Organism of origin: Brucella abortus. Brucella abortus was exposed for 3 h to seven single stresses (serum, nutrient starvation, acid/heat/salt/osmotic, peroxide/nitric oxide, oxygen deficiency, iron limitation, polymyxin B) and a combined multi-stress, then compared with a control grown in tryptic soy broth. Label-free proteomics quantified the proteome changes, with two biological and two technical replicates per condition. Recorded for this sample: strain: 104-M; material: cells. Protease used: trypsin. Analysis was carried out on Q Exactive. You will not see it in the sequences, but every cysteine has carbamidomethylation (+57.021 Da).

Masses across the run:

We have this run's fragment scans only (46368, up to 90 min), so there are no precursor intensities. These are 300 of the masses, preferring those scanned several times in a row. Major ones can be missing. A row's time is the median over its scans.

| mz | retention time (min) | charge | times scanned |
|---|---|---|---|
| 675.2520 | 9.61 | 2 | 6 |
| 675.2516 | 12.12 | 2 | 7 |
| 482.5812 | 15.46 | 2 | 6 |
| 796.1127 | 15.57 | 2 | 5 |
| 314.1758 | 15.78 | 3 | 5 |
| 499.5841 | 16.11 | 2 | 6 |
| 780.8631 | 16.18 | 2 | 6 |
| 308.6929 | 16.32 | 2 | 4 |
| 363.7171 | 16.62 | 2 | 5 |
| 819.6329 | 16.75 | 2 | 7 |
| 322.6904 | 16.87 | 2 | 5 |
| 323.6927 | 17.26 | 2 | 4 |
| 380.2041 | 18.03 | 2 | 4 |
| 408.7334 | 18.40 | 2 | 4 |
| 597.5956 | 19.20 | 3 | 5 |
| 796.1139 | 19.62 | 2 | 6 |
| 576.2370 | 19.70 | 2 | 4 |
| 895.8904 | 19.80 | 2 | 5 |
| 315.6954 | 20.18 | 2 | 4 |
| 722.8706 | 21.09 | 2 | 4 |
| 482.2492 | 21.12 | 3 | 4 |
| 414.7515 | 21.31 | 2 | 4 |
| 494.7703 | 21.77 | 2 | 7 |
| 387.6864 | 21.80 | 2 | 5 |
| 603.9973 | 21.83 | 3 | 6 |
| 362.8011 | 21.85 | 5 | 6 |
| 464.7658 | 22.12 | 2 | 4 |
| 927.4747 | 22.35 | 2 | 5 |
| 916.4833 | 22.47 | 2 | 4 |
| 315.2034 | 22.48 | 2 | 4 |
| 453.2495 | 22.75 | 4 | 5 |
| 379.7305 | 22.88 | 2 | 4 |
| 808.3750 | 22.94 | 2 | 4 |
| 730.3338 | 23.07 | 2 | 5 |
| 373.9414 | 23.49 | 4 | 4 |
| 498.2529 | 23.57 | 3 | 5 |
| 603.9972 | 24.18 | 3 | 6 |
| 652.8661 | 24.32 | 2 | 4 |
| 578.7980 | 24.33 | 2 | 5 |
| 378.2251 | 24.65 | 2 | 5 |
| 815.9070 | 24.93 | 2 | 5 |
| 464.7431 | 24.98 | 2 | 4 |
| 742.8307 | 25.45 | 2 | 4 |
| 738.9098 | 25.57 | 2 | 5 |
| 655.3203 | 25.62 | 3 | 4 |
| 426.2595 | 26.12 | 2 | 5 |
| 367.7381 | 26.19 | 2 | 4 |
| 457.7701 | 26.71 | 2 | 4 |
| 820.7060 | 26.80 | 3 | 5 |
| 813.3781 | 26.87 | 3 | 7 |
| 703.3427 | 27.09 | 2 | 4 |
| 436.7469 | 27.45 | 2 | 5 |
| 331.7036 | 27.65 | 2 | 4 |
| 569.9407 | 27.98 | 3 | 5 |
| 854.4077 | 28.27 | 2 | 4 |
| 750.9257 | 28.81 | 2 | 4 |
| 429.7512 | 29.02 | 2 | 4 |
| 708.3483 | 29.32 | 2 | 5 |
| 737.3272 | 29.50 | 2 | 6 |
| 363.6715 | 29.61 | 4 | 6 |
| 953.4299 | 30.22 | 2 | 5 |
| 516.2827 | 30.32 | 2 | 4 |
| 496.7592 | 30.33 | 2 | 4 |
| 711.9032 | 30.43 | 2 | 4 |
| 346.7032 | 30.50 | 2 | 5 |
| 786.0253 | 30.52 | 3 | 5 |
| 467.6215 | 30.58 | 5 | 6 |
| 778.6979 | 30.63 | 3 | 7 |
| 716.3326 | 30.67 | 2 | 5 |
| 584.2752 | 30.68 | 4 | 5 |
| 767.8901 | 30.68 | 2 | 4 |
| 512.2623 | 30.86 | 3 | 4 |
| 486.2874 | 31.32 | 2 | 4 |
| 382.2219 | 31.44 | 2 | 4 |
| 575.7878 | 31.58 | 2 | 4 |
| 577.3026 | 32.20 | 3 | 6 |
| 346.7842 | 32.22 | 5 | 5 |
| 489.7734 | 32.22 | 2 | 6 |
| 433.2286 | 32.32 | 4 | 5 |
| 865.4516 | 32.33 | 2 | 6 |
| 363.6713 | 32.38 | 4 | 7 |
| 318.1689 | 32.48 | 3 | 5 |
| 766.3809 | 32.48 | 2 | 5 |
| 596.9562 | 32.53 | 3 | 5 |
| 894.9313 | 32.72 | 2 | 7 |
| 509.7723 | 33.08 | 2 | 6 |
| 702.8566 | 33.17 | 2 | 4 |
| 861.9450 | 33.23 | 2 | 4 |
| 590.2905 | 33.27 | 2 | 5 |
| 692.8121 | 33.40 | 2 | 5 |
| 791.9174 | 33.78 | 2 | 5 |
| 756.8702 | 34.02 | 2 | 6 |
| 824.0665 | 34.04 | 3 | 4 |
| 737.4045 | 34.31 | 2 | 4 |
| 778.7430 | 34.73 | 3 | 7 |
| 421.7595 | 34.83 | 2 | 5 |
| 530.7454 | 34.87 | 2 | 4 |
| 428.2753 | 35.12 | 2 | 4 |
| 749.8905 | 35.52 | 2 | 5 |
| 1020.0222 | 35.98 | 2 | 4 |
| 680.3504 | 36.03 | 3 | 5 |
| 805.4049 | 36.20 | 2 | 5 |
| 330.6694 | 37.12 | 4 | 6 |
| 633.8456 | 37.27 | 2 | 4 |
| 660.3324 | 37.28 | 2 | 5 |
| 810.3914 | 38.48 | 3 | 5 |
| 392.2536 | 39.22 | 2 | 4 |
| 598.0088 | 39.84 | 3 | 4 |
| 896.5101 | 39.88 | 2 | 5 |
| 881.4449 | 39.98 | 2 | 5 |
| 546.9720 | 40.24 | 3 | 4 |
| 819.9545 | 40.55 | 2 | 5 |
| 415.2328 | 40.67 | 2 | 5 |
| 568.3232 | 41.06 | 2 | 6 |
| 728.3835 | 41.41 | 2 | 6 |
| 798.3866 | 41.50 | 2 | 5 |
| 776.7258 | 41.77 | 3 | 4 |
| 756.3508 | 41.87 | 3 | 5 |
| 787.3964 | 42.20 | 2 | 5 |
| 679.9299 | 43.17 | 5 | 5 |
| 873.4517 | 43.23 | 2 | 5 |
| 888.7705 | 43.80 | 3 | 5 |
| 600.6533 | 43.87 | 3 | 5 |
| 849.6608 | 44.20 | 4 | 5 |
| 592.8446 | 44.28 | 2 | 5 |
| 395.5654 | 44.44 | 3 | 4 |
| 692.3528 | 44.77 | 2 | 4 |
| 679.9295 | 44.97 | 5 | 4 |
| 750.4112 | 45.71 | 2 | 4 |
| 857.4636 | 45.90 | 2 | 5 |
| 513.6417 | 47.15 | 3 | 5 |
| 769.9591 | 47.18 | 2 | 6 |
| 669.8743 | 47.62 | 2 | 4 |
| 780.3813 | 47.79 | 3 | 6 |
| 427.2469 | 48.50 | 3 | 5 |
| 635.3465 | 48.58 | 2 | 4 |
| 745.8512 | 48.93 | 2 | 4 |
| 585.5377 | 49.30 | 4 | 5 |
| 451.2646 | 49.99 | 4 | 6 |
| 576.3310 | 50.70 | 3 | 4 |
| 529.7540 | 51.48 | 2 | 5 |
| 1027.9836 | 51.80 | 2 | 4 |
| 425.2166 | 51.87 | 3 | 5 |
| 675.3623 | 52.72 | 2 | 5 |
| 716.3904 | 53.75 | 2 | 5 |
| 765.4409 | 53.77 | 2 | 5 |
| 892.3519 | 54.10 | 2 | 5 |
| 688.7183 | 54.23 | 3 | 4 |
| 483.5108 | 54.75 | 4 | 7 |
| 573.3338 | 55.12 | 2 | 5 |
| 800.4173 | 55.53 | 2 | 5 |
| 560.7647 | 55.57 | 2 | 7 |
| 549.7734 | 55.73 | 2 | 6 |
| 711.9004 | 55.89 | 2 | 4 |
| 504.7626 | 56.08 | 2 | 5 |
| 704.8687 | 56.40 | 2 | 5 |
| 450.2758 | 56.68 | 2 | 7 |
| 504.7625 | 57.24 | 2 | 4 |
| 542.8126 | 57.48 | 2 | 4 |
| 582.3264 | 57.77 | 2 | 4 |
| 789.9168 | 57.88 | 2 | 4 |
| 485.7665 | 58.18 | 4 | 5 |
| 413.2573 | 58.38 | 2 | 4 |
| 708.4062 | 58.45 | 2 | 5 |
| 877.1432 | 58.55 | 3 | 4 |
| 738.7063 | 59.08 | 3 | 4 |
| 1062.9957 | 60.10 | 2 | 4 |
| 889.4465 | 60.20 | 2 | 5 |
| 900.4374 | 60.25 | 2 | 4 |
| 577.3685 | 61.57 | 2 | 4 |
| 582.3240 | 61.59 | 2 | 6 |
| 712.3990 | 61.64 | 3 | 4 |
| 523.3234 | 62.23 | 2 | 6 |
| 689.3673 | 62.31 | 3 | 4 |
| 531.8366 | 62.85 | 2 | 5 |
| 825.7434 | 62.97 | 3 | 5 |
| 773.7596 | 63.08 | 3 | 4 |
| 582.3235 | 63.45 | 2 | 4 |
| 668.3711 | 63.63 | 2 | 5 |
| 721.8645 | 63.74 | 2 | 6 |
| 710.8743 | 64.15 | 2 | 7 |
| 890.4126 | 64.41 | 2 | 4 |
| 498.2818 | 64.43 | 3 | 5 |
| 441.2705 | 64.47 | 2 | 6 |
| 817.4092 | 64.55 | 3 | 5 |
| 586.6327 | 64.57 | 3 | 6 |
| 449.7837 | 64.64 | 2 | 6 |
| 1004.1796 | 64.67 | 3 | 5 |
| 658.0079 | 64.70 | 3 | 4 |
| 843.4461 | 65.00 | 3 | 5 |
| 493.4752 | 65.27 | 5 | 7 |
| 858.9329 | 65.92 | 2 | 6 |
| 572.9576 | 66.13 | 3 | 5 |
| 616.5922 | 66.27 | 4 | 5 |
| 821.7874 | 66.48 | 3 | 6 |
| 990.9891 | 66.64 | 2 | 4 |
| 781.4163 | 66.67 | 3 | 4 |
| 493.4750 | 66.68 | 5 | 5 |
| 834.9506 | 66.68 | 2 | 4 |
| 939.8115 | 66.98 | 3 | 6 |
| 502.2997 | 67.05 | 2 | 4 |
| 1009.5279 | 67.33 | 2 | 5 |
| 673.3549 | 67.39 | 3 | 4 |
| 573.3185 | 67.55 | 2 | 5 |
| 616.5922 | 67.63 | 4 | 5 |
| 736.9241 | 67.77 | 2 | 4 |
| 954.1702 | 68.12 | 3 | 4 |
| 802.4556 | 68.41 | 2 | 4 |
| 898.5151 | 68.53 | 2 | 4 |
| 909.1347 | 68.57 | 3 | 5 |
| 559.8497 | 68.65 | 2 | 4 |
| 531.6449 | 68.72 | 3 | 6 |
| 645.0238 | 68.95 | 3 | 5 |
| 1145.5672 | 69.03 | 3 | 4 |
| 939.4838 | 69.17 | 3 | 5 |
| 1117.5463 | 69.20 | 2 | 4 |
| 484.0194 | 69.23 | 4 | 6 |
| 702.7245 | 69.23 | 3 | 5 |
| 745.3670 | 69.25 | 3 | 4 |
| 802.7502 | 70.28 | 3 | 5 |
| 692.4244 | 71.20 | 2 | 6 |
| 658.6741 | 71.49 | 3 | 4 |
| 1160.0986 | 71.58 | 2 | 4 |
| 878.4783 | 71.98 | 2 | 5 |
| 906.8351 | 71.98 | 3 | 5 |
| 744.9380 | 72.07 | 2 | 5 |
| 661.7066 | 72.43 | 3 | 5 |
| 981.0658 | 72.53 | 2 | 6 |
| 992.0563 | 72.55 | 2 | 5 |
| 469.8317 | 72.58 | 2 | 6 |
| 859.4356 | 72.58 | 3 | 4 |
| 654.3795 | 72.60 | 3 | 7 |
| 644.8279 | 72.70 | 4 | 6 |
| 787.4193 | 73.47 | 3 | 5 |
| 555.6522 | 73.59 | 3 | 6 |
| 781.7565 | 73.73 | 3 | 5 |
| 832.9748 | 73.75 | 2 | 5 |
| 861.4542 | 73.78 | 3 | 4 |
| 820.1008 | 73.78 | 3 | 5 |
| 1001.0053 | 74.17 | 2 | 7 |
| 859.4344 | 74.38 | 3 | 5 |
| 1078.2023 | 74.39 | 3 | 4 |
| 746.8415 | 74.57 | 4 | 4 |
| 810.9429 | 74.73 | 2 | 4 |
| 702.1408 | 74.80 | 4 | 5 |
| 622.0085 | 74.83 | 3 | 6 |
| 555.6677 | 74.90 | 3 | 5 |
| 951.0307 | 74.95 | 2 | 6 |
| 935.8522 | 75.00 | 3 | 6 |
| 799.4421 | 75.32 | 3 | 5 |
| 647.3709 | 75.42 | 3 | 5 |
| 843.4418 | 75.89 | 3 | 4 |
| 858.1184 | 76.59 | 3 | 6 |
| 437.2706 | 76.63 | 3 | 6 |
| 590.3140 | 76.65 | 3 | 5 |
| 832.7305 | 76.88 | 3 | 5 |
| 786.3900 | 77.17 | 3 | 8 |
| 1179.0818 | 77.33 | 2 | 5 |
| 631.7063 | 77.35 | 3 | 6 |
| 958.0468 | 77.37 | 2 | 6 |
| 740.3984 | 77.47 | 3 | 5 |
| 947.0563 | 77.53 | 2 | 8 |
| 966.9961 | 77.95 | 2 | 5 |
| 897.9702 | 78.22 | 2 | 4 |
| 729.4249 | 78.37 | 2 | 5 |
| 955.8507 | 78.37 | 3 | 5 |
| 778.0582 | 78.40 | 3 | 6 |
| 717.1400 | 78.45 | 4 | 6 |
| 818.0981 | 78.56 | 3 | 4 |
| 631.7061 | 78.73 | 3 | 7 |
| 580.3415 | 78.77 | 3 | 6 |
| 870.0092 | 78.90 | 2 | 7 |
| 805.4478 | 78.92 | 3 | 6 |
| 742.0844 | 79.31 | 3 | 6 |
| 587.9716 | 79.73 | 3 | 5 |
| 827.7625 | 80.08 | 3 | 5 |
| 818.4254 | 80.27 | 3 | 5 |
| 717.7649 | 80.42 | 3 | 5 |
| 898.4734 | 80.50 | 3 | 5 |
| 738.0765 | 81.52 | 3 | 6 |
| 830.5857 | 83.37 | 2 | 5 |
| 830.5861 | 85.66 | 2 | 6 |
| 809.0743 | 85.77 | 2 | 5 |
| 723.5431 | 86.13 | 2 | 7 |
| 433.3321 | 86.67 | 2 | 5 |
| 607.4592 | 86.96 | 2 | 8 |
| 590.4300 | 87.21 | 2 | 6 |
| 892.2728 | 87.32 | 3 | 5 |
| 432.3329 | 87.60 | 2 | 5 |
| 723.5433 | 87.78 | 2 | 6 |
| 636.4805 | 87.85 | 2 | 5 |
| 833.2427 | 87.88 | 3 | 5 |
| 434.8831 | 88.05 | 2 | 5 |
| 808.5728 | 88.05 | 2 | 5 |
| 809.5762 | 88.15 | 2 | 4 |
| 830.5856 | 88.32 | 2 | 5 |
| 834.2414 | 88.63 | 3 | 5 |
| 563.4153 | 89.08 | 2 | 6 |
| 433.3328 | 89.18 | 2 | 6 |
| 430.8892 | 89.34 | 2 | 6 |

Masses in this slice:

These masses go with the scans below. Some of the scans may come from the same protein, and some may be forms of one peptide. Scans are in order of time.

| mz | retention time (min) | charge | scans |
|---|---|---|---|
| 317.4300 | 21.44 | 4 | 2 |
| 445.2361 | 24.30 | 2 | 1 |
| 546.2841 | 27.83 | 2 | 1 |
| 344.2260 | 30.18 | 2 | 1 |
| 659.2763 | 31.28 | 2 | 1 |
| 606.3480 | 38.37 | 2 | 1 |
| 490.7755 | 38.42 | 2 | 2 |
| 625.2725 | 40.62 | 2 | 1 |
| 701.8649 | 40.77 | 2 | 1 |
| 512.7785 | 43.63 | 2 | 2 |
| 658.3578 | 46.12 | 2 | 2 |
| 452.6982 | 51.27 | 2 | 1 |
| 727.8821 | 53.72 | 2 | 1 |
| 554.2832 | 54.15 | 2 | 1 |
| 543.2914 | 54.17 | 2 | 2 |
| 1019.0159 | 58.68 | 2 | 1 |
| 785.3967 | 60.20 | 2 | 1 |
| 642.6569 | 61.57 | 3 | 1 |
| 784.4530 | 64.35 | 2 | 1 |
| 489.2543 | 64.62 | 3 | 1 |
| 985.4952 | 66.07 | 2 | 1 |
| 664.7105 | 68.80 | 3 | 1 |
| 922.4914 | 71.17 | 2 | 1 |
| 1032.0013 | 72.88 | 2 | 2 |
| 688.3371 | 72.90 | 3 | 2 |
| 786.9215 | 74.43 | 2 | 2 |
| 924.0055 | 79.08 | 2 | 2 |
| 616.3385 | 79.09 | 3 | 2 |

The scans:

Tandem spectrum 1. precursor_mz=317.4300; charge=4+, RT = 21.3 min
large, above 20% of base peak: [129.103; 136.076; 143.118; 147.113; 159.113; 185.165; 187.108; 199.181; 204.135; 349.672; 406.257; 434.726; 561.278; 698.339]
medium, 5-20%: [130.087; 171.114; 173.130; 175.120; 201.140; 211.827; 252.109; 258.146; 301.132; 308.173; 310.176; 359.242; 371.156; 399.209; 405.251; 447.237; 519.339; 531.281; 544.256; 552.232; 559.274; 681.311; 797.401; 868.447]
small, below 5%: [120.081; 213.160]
Annotated peaks: y1 (147.113); y2 (310.176); y3 (447.237); y4 (561.278); y5 (698.339); y5 2+ (349.672); y6 (797.401); y6 2+ (399.209); y7 (868.447); y7 2+ (434.726); b2 (213.160); y1-H2O (129.103); y1-NH3 (130.087); y4-NH3 (544.256); y5-NH3 (681.311); a2 (185.165); SVA internal (258.146); AVH internal (308.173); HNHY internal (552.232); Imm-Y (136.076)
Hits:
- VLSVAVHNHYK [very high, 99%]
Source protein: ATP-dependent Clp protease ATP-binding subunit ClpX (clpX, Q9L7X5)

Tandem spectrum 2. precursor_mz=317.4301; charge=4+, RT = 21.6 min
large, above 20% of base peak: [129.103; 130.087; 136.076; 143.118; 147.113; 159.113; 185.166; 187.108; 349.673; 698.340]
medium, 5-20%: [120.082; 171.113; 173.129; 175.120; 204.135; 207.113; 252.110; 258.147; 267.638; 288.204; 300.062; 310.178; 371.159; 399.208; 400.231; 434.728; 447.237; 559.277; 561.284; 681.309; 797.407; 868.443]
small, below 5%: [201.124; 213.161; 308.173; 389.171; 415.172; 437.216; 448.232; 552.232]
Same precursor as scan 1 and at about the same time. Shared peaks include that scan's y3, y4, y5, y5 2+, y6, y6 2+, y7 and y7 2+.
Annotated peaks: y1 (147.113); y2 (310.178); y3 (447.237); y4 (561.284); y5 (698.340); y5 2+ (349.673); y6 (797.407); y6 2+ (399.208); y7 (868.443); y7 2+ (434.728); b2 (213.161); y1-H2O (129.103); y1-NH3 (130.087); y5-NH3 (681.309); a2 (185.166); VA-CO internal (143.118); SV-CO internal (159.113); VA internal (171.113); LS-CO internal (173.129); SV internal (187.108); LS internal (201.124); HN internal (252.110); SVA internal (258.147); AVH internal (308.173); HNH internal (389.171); NHY internal (415.172); HNHY internal (552.232); Imm-Y (136.076)
Hits:
- VLSVAVHNHYK [very high, 99%]
Source protein: ATP-dependent Clp protease ATP-binding subunit ClpX (clpX, Q9L7X5)

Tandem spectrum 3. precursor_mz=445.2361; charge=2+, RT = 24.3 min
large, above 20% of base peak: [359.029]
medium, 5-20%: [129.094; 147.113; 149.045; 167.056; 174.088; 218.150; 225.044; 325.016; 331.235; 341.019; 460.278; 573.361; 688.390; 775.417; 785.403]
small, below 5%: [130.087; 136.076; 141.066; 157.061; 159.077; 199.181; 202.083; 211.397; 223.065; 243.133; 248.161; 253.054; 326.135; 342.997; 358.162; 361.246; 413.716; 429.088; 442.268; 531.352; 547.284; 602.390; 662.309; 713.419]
Annotated peaks: y1 (147.113); y2 (218.150); y3 (331.235); y4 (460.278); y5 (573.361); y6 (688.390); y7 (775.417); b2 (202.083); y1-NH3 (130.087); y4-H2O (442.268); a2 (174.088); DIE internal (358.162)
Hits:
- NSDIELAK [very high, 99%]
Source protein: ATP-dependent Clp protease ATP-binding subunit ClpX (clpX, Q9L7X5)

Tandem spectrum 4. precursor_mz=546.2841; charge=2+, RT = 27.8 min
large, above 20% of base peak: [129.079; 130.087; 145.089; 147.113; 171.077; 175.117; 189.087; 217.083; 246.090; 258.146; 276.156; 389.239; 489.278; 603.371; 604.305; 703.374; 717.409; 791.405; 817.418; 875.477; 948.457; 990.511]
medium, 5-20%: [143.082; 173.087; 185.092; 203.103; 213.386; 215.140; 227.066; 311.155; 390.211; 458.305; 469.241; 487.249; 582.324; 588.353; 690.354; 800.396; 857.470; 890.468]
Annotated peaks: y1 (147.113); y2 (276.156); y3 (389.239); y5 (603.371); y6 (717.409); y8 (875.477); y9 (990.511); b2 (217.083); y1-NH3 (130.087); y2-H2O (258.146); y8-H2O (857.470); y9-NH3 2+ (487.249); a2 (189.087)
Hits:
- TDGTNLTIEK [very high, 99%]
Source protein: Malate/L-lactate dehydrogenase family protein (BruAb2_0939, F8WJV0)

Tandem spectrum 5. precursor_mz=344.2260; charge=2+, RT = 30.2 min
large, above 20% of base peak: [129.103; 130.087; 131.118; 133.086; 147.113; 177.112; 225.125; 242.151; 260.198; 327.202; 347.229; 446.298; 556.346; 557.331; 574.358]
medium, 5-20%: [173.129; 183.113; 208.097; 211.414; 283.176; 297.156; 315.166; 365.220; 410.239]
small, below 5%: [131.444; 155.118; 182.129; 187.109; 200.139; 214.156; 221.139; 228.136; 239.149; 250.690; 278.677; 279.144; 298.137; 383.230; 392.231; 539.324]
Annotated peaks: y1 (147.113); y2 (260.198); y3 (347.229); y4 (446.298); y6 (574.358); b3 (242.151); y1-H2O (129.103); y1-NH3 (130.087); y6-H2O (556.346); y6-NH3 (557.331); y6-H2O 2+ (278.677); b5-H2O (410.239); a3 (214.156); VS internal (187.109); AGV internal (228.136); AGVS internal (315.166)
Hits:
- LAGVSIK [high, 90%]
Source protein: Transcriptional regulator LacI family (BruAb1_0200, Q57FH4)

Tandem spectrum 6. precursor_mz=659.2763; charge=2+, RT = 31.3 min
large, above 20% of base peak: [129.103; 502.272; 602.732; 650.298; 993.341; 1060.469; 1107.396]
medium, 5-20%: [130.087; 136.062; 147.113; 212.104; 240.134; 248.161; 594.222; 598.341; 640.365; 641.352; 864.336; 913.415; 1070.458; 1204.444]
Annotated peaks: nothing assigned
Hits: not identified

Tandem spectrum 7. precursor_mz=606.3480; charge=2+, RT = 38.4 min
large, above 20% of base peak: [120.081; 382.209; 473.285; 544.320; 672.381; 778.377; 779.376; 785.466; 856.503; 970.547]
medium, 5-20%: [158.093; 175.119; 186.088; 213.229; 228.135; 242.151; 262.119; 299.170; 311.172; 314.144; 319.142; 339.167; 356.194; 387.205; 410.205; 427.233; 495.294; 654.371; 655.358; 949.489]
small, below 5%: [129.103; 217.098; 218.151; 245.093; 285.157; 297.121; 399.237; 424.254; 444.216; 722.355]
Annotated peaks: y1 (175.119); y5 (473.285); y6 (544.320); y7 (672.381); y8 (785.466); y9 (856.503); y10 (970.547); b3 (242.151); b4 (356.194); b5 (427.233); y1-NH3 (158.093); y4-NH3 (399.237); y7-NH3 (655.358); b4-NH3 (339.167); b5-NH3 (410.205); NA internal (186.088); LN internal (228.135); GLN internal (285.157); LNA internal (299.170)
Hits:
- AGLNAIQAGAVAR [very high, 99%]
Source protein: Malate/L-lactate dehydrogenase family protein (BruAb2_0939, F8WJV0)

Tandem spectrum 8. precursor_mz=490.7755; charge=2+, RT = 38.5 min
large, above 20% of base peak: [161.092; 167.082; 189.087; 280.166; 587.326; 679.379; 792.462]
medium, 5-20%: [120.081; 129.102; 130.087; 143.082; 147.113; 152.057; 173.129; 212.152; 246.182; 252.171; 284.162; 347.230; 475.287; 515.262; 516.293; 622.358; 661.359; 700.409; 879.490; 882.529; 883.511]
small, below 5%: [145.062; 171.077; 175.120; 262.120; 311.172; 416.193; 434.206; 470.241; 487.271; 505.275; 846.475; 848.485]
Annotated peaks: y1 (147.113); y2 (246.182); y3 (347.230); y5 (475.287); y6 (622.358); y7 (679.379); y8 (792.462); y9 (879.490); b2 (189.087); y1-H2O (129.102); y1-NH3 (130.087); b2-H2O (171.077); b3-H2O (284.162); a2 (161.092); GFG internal (262.120); Imm-F (120.081)
Hits:
- TSIGFGATVK [very high, 99%]
Source protein: ATP-dependent Clp protease ATP-binding subunit ClpX (clpX, Q9L7X5)

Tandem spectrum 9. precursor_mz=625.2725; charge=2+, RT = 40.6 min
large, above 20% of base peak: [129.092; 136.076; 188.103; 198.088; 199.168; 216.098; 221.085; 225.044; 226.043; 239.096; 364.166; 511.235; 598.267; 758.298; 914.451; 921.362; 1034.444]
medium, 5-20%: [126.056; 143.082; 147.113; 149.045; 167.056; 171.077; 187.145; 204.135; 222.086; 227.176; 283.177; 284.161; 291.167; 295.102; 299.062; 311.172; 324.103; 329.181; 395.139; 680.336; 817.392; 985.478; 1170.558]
Annotated peaks: y1 (147.113); y2 (204.135); y3 (364.166); y4 (511.235); y5 (598.267); y6 (758.298); y7 (921.362); y8 (1034.444); b2 (216.098); b3 (329.181); b2-H2O (198.088); b3-H2O (311.172); a2 (188.103); YC internal (324.103); CSF internal (395.139); Imm-Y (136.076)
Hits:
- NTLYCSFCGK [very high, 99%]
Source protein: ATP-dependent Clp protease ATP-binding subunit ClpX (clpX, Q9L7X5)
Probable co-eluting peptide: IIVDTYGGAAPHGGGAFSGK/3 at m/z 625.65, with b2 (227.176); y3 (291.167); y8 (680.336); y9 (817.392); y10 (914.451)

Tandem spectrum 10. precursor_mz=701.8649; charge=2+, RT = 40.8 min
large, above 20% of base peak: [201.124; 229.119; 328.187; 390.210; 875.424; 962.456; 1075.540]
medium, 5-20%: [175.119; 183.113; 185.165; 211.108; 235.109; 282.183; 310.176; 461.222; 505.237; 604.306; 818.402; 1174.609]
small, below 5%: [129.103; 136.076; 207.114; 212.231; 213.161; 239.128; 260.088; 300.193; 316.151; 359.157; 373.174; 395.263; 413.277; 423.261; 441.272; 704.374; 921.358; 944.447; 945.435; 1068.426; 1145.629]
Annotated peaks: y1 (175.119); y4 (390.210); y5 (505.237); y6 (604.306); y8 (818.402); y9 (875.424); y10 (962.456); y11 (1075.540); y12 (1174.609); b2 (229.119); b3 (328.187); b4 (441.272); y10-H2O (944.447); y10-NH3 (945.435); b2-H2O (211.108); b3-H2O (310.176); b4-H2O (423.261); a2 (201.124); a3 (300.193); a4 (413.277); VI-CO internal (185.165); VI internal (213.161); SGD internal (260.088); SGDV internal (359.157); ISGD internal (373.174)
Hits:
- EVVISGDVVDGSAR [very high, 99%]
Source protein: ATP-dependent Clp protease ATP-binding subunit ClpX (clpX, Q9L7X5)

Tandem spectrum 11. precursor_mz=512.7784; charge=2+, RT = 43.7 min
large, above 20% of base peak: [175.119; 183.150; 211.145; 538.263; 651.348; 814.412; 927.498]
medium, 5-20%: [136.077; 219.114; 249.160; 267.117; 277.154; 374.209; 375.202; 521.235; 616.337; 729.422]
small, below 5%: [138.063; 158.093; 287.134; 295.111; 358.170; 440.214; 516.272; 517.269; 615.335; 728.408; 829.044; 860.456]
Annotated peaks: y1 (175.119); y3 (375.202); y4 (538.263); y5 (651.348); y6 (814.412); y7 (927.498); b2 (211.145); b3 (374.209); y1-NH3 (158.093); y2-NH3 (287.134); y3-NH3 (358.170); y4-NH3 (521.235); a2 (183.150); LY-CO internal (249.160); LY internal (277.154); Imm-Y (136.077)
Hits:
- PLYIYAER [very high, 99%]
Source protein: ATP-dependent Clp protease ATP-binding subunit ClpX (clpX, Q9L7X5)

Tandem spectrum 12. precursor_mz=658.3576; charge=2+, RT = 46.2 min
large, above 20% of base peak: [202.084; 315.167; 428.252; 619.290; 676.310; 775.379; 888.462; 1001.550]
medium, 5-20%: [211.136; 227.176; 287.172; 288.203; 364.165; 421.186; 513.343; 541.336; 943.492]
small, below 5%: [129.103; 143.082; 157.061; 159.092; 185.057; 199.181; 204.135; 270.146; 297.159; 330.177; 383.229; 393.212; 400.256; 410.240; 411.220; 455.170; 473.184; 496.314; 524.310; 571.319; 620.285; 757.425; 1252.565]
Annotated peaks: y2 (204.135); y3 (364.165); y4 (421.186); y6 (619.290); y7 (676.310); y8 (775.379); y9 (888.462); y10 (1001.550); b2 (202.084); b3 (315.167); b4 (428.252); b5 (541.336); y1-H2O (129.103); b2-NH3 (185.057); b3-H2O (297.159); b4-H2O (410.240); b4-NH3 (411.220); b5-NH3 (524.310); a3 (287.172); a4 (400.256); a5 (513.343); IL-CO internal (199.181); IL internal (227.176); PTGCG internal (473.184)
Hits:
- SNILLVGPTGCGK [very high, 99%]
Source protein: ATP-dependent Clp protease ATP-binding subunit ClpX (clpX, Q9L7X5)

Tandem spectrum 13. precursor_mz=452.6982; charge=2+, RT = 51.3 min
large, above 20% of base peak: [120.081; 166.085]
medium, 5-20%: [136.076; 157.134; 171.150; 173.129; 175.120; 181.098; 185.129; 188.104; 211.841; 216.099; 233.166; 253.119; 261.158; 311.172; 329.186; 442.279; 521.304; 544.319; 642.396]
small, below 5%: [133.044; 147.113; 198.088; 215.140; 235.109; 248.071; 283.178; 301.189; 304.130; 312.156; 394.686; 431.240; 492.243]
Relative to scan 9, this peptide measures about 345.15 Da lighter. The peaks in common include scan 9's b2 and b3. Moved by the same mass: that scan's y4 to 166.085 (y1 here), y5 to 253.119 (y2 here).
Annotated peaks: y1 (166.085); y2 (253.119); b2 (216.099); b3 (329.186); b4 (492.243); y2-H2O (235.109); b2-H2O (198.088); b3-H2O (311.172); b3-NH3 (312.156); a2 (188.104); a3 (301.189); TL internal (215.140); CS internal (248.071); Imm-F (120.081); Imm-C(cam) (133.044); Imm-Y (136.076)
Hits:
- NTLYCSF [very high, 98%]
Source protein: ATP-dependent Clp protease ATP-binding subunit ClpX (clpX, Q9L7X5)

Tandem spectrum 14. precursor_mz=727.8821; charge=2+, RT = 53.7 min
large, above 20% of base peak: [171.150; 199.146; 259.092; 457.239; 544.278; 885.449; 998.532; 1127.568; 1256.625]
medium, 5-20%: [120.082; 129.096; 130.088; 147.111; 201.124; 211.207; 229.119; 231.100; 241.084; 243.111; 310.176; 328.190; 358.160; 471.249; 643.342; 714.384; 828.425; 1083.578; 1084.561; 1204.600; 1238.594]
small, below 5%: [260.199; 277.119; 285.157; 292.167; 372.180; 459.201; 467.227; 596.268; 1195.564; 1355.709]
Annotated peaks: y1 (147.111); y2 (310.176); y3 (457.239); y4 (544.278); y5 (643.342); y6 (714.384); y7 (828.425); y8 (885.449); y10 (1127.568); y11 (1256.625); y12 (1355.709); b2 (199.146); b3 (328.190); b10 (998.532); y1-NH3 (130.088); y2-H2O (292.167); y11-H2O (1238.594); a2 (171.150); VE-CO internal (201.124); VE internal (229.119); EE-CO internal (231.100); EE-H2O internal (241.084); GNA internal (243.111); EE internal (259.092); LGN internal (285.157); VEE internal (358.160); EEL internal (372.180); VEEL internal (471.249); Imm-F (120.082)
Hits:
- VVEELGNAVSFYK [very high, 99%]
Source protein: Orotidine 5'-phosphate decarboxylase (pyrF, Q57AD4)

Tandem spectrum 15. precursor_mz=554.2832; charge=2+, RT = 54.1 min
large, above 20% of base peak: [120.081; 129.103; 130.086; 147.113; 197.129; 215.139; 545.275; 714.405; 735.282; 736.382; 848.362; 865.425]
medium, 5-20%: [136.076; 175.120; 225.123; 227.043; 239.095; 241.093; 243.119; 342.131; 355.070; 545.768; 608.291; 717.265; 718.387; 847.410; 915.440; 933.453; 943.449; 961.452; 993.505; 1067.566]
Annotated peaks: y1 (147.113); y6 (736.382); y7 (865.425); b6 (735.282); b7 (848.362); b8 (961.452); y1-H2O (129.103); y1-NH3 (130.086); y6-H2O (718.387); y7-H2O (847.410); b2-H2O (225.123); b6-H2O (717.265); b8-H2O (943.449); a2 (215.139); a8 (933.453); parent-H2O 2+ (545.275); parent-NH3 2+ (545.768)
Hits:
- ELEPEDLLK, carrying a sodium ion in place of a proton (+21.982 Da) at an undetermined site [high, 90%]
Source protein: ATP-dependent Clp protease ATP-binding subunit ClpX (clpX, Q9L7X5)

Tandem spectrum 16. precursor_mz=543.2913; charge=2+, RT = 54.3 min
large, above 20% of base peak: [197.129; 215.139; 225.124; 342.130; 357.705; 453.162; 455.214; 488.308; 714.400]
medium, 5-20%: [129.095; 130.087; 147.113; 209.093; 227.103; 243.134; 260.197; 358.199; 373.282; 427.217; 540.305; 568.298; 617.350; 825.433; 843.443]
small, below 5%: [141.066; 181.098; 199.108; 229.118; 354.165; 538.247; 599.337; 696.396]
Against scan 15, this peptide measures about 21.98 Da lighter. Shared peaks include that scan's y1. Shifted by that mass: scan 15's y6 to 714.400, y7 to 843.443.
Annotated peaks: y1 (147.113); y2 (260.197); y3 (373.282); y4 (488.308); y5 (617.350); y6 (714.400); y6 2+ (357.705); y7 (843.443); b2 (243.134); y1-NH3 (130.087); y5-H2O (599.337); y6-H2O (696.396); y7-H2O (825.433); b2-H2O (225.124); b3-H2O (354.165); a2 (215.139); EP-CO internal (199.108); EP-H2O internal (209.093); EP internal (227.103); DL internal (229.118); PED internal (342.130); PEDL internal (455.214); PEDLL internal (568.298)
Hits:
- ELEPEDLLK [very high, 99%]
Source protein: ATP-dependent Clp protease ATP-binding subunit ClpX (clpX, Q9L7X5)

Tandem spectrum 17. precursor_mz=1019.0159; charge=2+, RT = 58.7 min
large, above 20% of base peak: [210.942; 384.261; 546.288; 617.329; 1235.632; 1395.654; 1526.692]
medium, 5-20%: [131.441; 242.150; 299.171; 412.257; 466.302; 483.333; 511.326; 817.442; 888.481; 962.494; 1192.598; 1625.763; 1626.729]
Annotated peaks: y6 (546.288); y7 (617.329); y9 (817.442); y10 (888.481); y13 (1235.632); y14 (1395.654); y15 (1526.692); y16 (1625.763); b3 (242.150); b4 (299.171); b5 (412.257); b6 (511.326); a5 (384.261); a6 (483.333)
Hits:
- GLAGLVMCPSYATVAPTGGSK [very high, 99%]
Source protein: Malate/L-lactate dehydrogenase family protein (BruAb2_0939, F8WJV0)

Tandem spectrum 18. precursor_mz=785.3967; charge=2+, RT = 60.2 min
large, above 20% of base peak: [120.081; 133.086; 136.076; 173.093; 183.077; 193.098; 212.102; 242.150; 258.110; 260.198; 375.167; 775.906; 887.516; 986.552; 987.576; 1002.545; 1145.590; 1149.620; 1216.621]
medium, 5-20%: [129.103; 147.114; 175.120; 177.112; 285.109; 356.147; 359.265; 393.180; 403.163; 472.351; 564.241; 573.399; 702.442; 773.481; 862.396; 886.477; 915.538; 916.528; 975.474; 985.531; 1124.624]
Annotated peaks: y1 (147.114); y2 (260.198); y3 (359.265); y4 (472.351); y5 (573.399); y6 (702.442); y7 (773.481); y8 (887.516); y9 (1002.545); y10 (1149.620); b3 (258.110); y1-H2O (129.103); y9-NH3 (985.531); b2-H2O (183.077); b4-H2O (403.163); a2 (173.093); Imm-F (120.081); Imm-Y (136.076)
Hits:
- EAGYFDNAETLVLK [very high, 99%]
Source protein: Orotidine 5'-phosphate decarboxylase (pyrF, Q57AD4)
Probable co-eluting peptide: GALIAGLIENSGVDNK/2 at m/z 785.93, with b3 (242.150); y8 (862.396); y9 (975.474); y11 (1145.590); y12 (1216.621)

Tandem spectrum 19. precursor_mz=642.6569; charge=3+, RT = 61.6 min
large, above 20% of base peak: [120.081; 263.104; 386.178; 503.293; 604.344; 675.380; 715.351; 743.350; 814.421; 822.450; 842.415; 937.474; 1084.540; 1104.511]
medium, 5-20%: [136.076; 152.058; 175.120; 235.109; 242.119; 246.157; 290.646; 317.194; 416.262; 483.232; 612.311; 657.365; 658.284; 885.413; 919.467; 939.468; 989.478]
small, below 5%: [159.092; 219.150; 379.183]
Annotated peaks: y1 (175.120); y2 (246.157); y3 (317.194); y4 (416.262); y5 (503.293); y6 (604.344); y7 (675.380); y8 (822.450); y9 (937.474); y10 (1084.540); b3 (386.178); b4 (483.232); b4 2+ (242.119); b5 2+ (290.646); b6 (743.350); b7 (842.415); b8 (989.478); b9 (1104.511); y7-H2O (657.365); y9-H2O (919.467); a6 (715.351); a7 (814.421); FD-CO internal (235.109); FD internal (263.104); Imm-F (120.081); Imm-Y (136.076)
Hits:
- RDNPPYVFDFATSVAAR [very high, 99%]
Source protein: Malate/L-lactate dehydrogenase family protein (BruAb2_0939, F8WJV0)

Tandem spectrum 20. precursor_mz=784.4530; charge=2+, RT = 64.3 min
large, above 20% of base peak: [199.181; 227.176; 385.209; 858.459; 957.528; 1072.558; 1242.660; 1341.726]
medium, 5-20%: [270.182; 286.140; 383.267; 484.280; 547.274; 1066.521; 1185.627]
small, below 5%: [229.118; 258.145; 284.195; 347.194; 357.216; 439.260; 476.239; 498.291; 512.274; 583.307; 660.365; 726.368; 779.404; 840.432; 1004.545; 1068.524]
Annotated peaks: y3 (347.194); y4 (476.239); y5 (547.274); y6 (660.365); y8 (858.459); y9 (957.528); y10 (1072.558); y11 (1185.627); y12 (1242.660); y13 (1341.726); b2 (227.176); b4 (383.267); y2-H2O (258.145); a2 (199.181); LD internal (229.118); IVG internal (270.182); GLD internal (286.140); VGLD internal (385.209); PTIAE internal (512.274); PTIAEA internal (583.307)
Hits:
- LIVGLDVPTIAEAEK [very high, 99%]
Source protein: Orotidine 5'-phosphate decarboxylase (pyrF, Q57AD4)

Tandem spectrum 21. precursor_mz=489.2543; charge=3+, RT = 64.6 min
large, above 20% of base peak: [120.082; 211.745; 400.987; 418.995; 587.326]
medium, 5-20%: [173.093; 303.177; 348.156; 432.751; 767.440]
Annotated peaks: y3 (303.177); y6 (587.326); a2 (173.093); EAF internal (348.156); Imm-F (120.082)
Hits:
- AEAFFEAIVGQGAR [low, 60%]
Source protein: Malate/L-lactate dehydrogenase family protein (BruAb2_0939, F8WJV0), if the peptide is right

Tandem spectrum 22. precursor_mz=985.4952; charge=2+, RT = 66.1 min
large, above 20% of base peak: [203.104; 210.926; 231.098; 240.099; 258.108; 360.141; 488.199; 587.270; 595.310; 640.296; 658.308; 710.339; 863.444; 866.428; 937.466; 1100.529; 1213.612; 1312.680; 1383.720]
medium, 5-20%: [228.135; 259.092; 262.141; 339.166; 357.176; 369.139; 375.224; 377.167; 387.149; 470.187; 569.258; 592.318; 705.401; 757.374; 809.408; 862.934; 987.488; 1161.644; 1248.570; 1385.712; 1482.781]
Annotated peaks: nothing assigned
Hits: unassigned
A peptide near this m/z would explain some peaks: TEEQVAVIYAGVNGYLDK/2 at m/z 985.00, with b2 (231.098); y2 (262.141); b3 (360.141); y3 (375.224); b4 (488.199); b5 (587.270); y5 (595.310); b6 (658.308); b7 (757.374)

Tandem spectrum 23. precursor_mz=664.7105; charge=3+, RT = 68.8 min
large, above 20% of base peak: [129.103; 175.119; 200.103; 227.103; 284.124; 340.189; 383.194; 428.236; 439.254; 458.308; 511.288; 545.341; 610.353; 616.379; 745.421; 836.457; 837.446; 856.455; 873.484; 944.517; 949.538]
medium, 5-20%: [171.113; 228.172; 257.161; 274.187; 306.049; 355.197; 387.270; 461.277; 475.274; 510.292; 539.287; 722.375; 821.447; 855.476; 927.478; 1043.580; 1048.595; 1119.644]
Annotated peaks: y1 (175.119); y2 (274.187); y3 (387.270); y4 (458.308); y5 (545.341); y6 (616.379); y7 (745.421); y8 (873.484); y9 (944.517); y10 (1043.580); b2 (228.172); b5 (511.288); b6 (610.353); b8 (836.457); b9 (949.538); b9 2+ (475.274); b10 (1048.595); b11 (1119.644); y2-NH3 (257.161); y8-H2O (855.476); y8-NH3 (856.455); y8-H2O 2+ (428.236); y9-NH3 (927.478); AV internal (171.113); AQ internal (200.103); PE internal (227.103); PDA internal (284.124); PEL internal (340.189); PDAV internal (383.194); VPEL internal (439.254); PELVA internal (510.292)
Hits:
- VKPDAVPELVAQEASAIVR [very high, 98%]
Source protein: Malate/L-lactate dehydrogenase family protein (BruAb2_0939, F8WJV0)

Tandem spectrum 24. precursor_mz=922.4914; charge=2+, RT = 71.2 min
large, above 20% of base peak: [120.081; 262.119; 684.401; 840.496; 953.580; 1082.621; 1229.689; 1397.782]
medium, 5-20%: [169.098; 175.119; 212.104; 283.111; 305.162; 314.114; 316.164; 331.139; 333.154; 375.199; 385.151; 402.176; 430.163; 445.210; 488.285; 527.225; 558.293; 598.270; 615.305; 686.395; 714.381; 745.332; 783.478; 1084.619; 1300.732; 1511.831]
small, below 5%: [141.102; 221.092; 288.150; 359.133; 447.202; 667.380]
Annotated peaks: y1 (175.119); y3 (375.199); y4 (488.285); y6 (684.401); y7 (783.478); y8 (840.496); y9 (953.580); y10 (1082.621); y11 (1229.689); y12 (1300.732); y13 (1397.782); y14 (1511.831); b3 (262.119); b4 (333.154); b5 (447.202); y6-NH3 (667.380); b6-NH3 (527.225); b7-NH3 (598.270); b8-NH3 (745.332); a4 (305.162); PA-CO internal (141.102); PA internal (169.098); NP internal (212.104); PAF internal (316.164); PAFE internal (445.210); PAFEL internal (558.293); Imm-F (120.081)
Hits:
- GGFANPAFELGVPVLAER [very high, 99%]
Source protein: Malate/L-lactate dehydrogenase family protein (BruAb2_0939, F8WJV0)

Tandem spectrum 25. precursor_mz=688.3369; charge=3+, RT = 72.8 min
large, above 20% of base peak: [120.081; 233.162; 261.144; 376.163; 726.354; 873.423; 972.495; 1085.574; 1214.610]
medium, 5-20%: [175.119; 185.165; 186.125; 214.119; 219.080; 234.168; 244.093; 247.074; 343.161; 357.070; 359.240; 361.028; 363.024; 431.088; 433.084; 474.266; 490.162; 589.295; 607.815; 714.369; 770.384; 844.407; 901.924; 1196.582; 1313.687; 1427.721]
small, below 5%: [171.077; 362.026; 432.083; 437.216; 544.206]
Annotated peaks: y1 (175.119); y3 (359.240); y4 (474.266); y5 (589.295); y6 (726.354); y7 (873.423); y7 2+ (437.216); y8 (972.495); y9 (1085.574); y10 (1214.610); y10 2+ (607.815); y11 (1313.687); y12 (1427.721); y12 2+ (714.369); y14 2+ (844.407); y15 2+ (901.924); y13-NH3 2+ (770.384); a2 (233.162); NV-CO internal (186.125); NV internal (214.119); DM-CO internal (219.080); EN internal (244.093); DM internal (247.074); ENV internal (343.161); DMEN internal (490.162); Imm-F (120.081); a2 13C (234.168)
Hits:
- LFDMENVELVFHDDALR [very high, 99%]
Source protein: ATP-dependent Clp protease ATP-binding subunit ClpX (clpX, Q9L7X5)

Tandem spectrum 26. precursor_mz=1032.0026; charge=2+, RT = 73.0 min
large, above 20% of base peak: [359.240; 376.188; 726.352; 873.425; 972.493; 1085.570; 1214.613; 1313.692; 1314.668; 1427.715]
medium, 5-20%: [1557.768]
The same neutral mass as scan 25, in a different charge state and at about the same time. Recurring here: that scan's y3, y6, y7, y8, y9, y10, y11 and y12.
Annotated peaks: y3 (359.240); y6 (726.352); y7 (873.425); y8 (972.493); y9 (1085.570); y10 (1214.613); y11 (1313.692); y12 (1427.715); b3 (376.188)
Hits:
- LFDMENVELVFHDDALR [very high, 99%]
Source protein: ATP-dependent Clp protease ATP-binding subunit ClpX (clpX, Q9L7X5)

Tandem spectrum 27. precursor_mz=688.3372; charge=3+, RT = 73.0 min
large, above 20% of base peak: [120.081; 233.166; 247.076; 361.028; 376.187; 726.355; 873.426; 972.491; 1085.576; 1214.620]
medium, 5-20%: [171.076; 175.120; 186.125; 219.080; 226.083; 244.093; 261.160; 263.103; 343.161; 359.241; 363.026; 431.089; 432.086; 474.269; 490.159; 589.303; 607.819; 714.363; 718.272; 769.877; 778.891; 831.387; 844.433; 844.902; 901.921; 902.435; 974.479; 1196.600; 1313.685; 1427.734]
The same neutral mass as scan 26, in a different charge state and at about the same time. Recurring here: that scan's y3, y6, y7, y8, y9, y10, y11 and y12.
Annotated peaks: y1 (175.120); y3 (359.241); y4 (474.269); y5 (589.303); y6 (726.355); y7 (873.426); y8 (972.491); y9 (1085.576); y10 (1214.620); y10 2+ (607.819); y11 (1313.685); y12 (1427.734); y12 2+ (714.363); y13 2+ (778.891); y15 2+ (901.921); b2 (261.160); b3 (376.187); y10-H2O (1196.600); a2 (233.166); DM-CO internal (219.080); EN-H2O internal (226.083); EN internal (244.093); DM internal (247.076); FD internal (263.103); ENV internal (343.161); DMEN internal (490.159); Imm-F (120.081)
Hits:
- LFDMENVELVFHDDALR [very high, 99%]
Source protein: ATP-dependent Clp protease ATP-binding subunit ClpX (clpX, Q9L7X5)

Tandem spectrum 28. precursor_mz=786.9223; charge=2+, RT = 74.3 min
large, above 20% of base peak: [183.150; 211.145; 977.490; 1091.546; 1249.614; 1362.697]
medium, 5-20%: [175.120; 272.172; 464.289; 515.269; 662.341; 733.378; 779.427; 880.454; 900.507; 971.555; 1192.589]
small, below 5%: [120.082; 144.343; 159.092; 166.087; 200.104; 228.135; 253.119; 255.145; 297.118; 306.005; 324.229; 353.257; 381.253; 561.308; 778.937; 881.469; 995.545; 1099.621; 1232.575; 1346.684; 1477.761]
Annotated peaks: y1 (175.120); y2 (272.172); y4 (515.269); y5 (662.341); y6 (733.378); y7 (880.454); y8 (977.490); y9 (1091.546); y10 (1192.589); y11 (1249.614); y12 (1362.697); b2 (211.145); b3 (324.229); b4 (381.253); y2-NH3 (255.145); y11-NH3 (1232.575); b5-H2O (464.289); a2 (183.150); a4 (353.257); Imm-F (120.082); Imm-W (159.092)
Hits:
- PLLGTNPFAFGWPR [very high, 99%]
Source protein: Malate/L-lactate dehydrogenase family protein (BruAb2_0939, F8WJV0)

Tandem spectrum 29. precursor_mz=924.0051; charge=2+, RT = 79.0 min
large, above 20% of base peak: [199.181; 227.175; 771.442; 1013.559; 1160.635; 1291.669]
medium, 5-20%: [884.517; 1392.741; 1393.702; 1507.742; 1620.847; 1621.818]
Annotated peaks: y7 (771.442); y8 (884.517); y9 (1013.559); y10 (1160.635); y11 (1291.669); y13 (1507.742); b2 (227.175); a2 (199.181)
Hits:
- ILLDTMFELPTLEGVR [very high, 99%]
Source protein: ATP-dependent Clp protease ATP-binding subunit ClpX (clpX, Q9L7X5)

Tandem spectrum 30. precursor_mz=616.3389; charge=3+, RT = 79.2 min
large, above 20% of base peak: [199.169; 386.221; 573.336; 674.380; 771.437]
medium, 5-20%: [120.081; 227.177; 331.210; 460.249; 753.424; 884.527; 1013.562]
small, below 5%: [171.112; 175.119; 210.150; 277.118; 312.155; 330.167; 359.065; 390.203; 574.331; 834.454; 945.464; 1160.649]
The same neutral mass as scan 29, at another charge and at about the same time. Recurring here: scan 29's b2, y7, y8, y9 and y10.
Annotated peaks: y1 (175.119); y3 (331.210); y4 (460.249); y5 (573.336); y6 (674.380); y7 (771.437); y7 2+ (386.221); y8 (884.527); y9 (1013.562); y10 (1160.649); b2 (227.177); b7 (834.454); y7-H2O (753.424); b8-H2O (945.464); FE internal (277.118); LDT-H2O internal (312.155); LDT internal (330.167); FEL internal (390.203); Imm-F (120.081)
Hits:
- ILLDTMFELPTLEGVR [very high, 99%]
Source protein: ATP-dependent Clp protease ATP-binding subunit ClpX (clpX, Q9L7X5)

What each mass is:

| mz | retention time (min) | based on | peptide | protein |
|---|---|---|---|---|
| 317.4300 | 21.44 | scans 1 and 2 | VLSVAVHNHYK | clpX |
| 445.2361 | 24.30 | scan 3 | NSDIELAK | clpX |
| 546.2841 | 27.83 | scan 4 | TDGTNLTIEK | Malate/L-lactate dehydrogenase family protein (F8WJV0) |
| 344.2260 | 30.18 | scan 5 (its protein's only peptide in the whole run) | LAGVSIK | Transcriptional regulator LacI family (Q57FH4) (rests on one peptide) |
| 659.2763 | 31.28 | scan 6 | no label | - |
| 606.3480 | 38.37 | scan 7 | AGLNAIQAGAVAR | Malate/L-lactate dehydrogenase family protein (F8WJV0) |
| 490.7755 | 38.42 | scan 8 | TSIGFGATVK | clpX |
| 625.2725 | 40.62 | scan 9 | NTLYCSFCGK | clpX |
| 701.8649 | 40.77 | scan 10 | EVVISGDVVDGSAR | clpX |
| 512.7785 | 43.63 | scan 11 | PLYIYAER | clpX |
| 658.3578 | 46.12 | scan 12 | SNILLVGPTGCGK | clpX |
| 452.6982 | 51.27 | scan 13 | NTLYCSF | clpX |
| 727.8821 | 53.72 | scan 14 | VVEELGNAVSFYK | pyrF |
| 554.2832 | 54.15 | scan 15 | ELEPEDLLK plus a sodium ion in place of a proton (+21.982 Da), site not determined | clpX |
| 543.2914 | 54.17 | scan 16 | ELEPEDLLK | clpX |
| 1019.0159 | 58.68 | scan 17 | GLAGLVMCPSYATVAPTGGSK | Malate/L-lactate dehydrogenase family protein (F8WJV0) |
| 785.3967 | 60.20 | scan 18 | EAGYFDNAETLVLK | pyrF |
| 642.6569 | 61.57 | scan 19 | RDNPPYVFDFATSVAAR | Malate/L-lactate dehydrogenase family protein (F8WJV0) |
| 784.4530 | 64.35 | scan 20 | LIVGLDVPTIAEAEK | pyrF |
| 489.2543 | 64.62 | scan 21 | AEAFFEAIVGQGAR (uncertain) | Malate/L-lactate dehydrogenase family protein (F8WJV0), if the peptide is right |
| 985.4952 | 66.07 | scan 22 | no label | - |
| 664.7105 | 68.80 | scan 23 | VKPDAVPELVAQEASAIVR | Malate/L-lactate dehydrogenase family protein (F8WJV0) |
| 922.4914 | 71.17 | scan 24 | GGFANPAFELGVPVLAER | Malate/L-lactate dehydrogenase family protein (F8WJV0) |
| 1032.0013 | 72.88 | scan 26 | LFDMENVELVFHDDALR | clpX |
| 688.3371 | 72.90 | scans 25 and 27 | LFDMENVELVFHDDALR | clpX |
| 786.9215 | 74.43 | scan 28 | PLLGTNPFAFGWPR | Malate/L-lactate dehydrogenase family protein (F8WJV0) |
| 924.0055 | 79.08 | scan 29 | ILLDTMFELPTLEGVR | clpX |
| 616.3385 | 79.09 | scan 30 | ILLDTMFELPTLEGVR | clpX |

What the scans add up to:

- Scans 1, 2, 3, 8, 9, 10, 11, 12, 13, 15, 16, 25, 26, 27, 29 and 30: 11 peptides of ATP-dependent Clp protease ATP-binding subunit ClpX (clpX, Q9L7X5). These scans cover residues 13-22, 88-98, 106-126, 266-275, 288-296, 339-355 and 378-415 of its 424 residues.
- Scans 4, 7, 17, 19, 23, 24 and 28: 7 peptides of Malate/L-lactate dehydrogenase family protein (BruAb2_0939, F8WJV0). These scans cover residues 2-11, 23-35, 65-83, 88-105 and 136-187 of its 345 residues. Scan 21 may belong here too.
- Scans 14, 18 and 20: 3 peptides of Orotidine 5'-phosphate decarboxylase (pyrF, Q57AD4). These scans cover residues 13-40 and 131-144 of its 238 residues.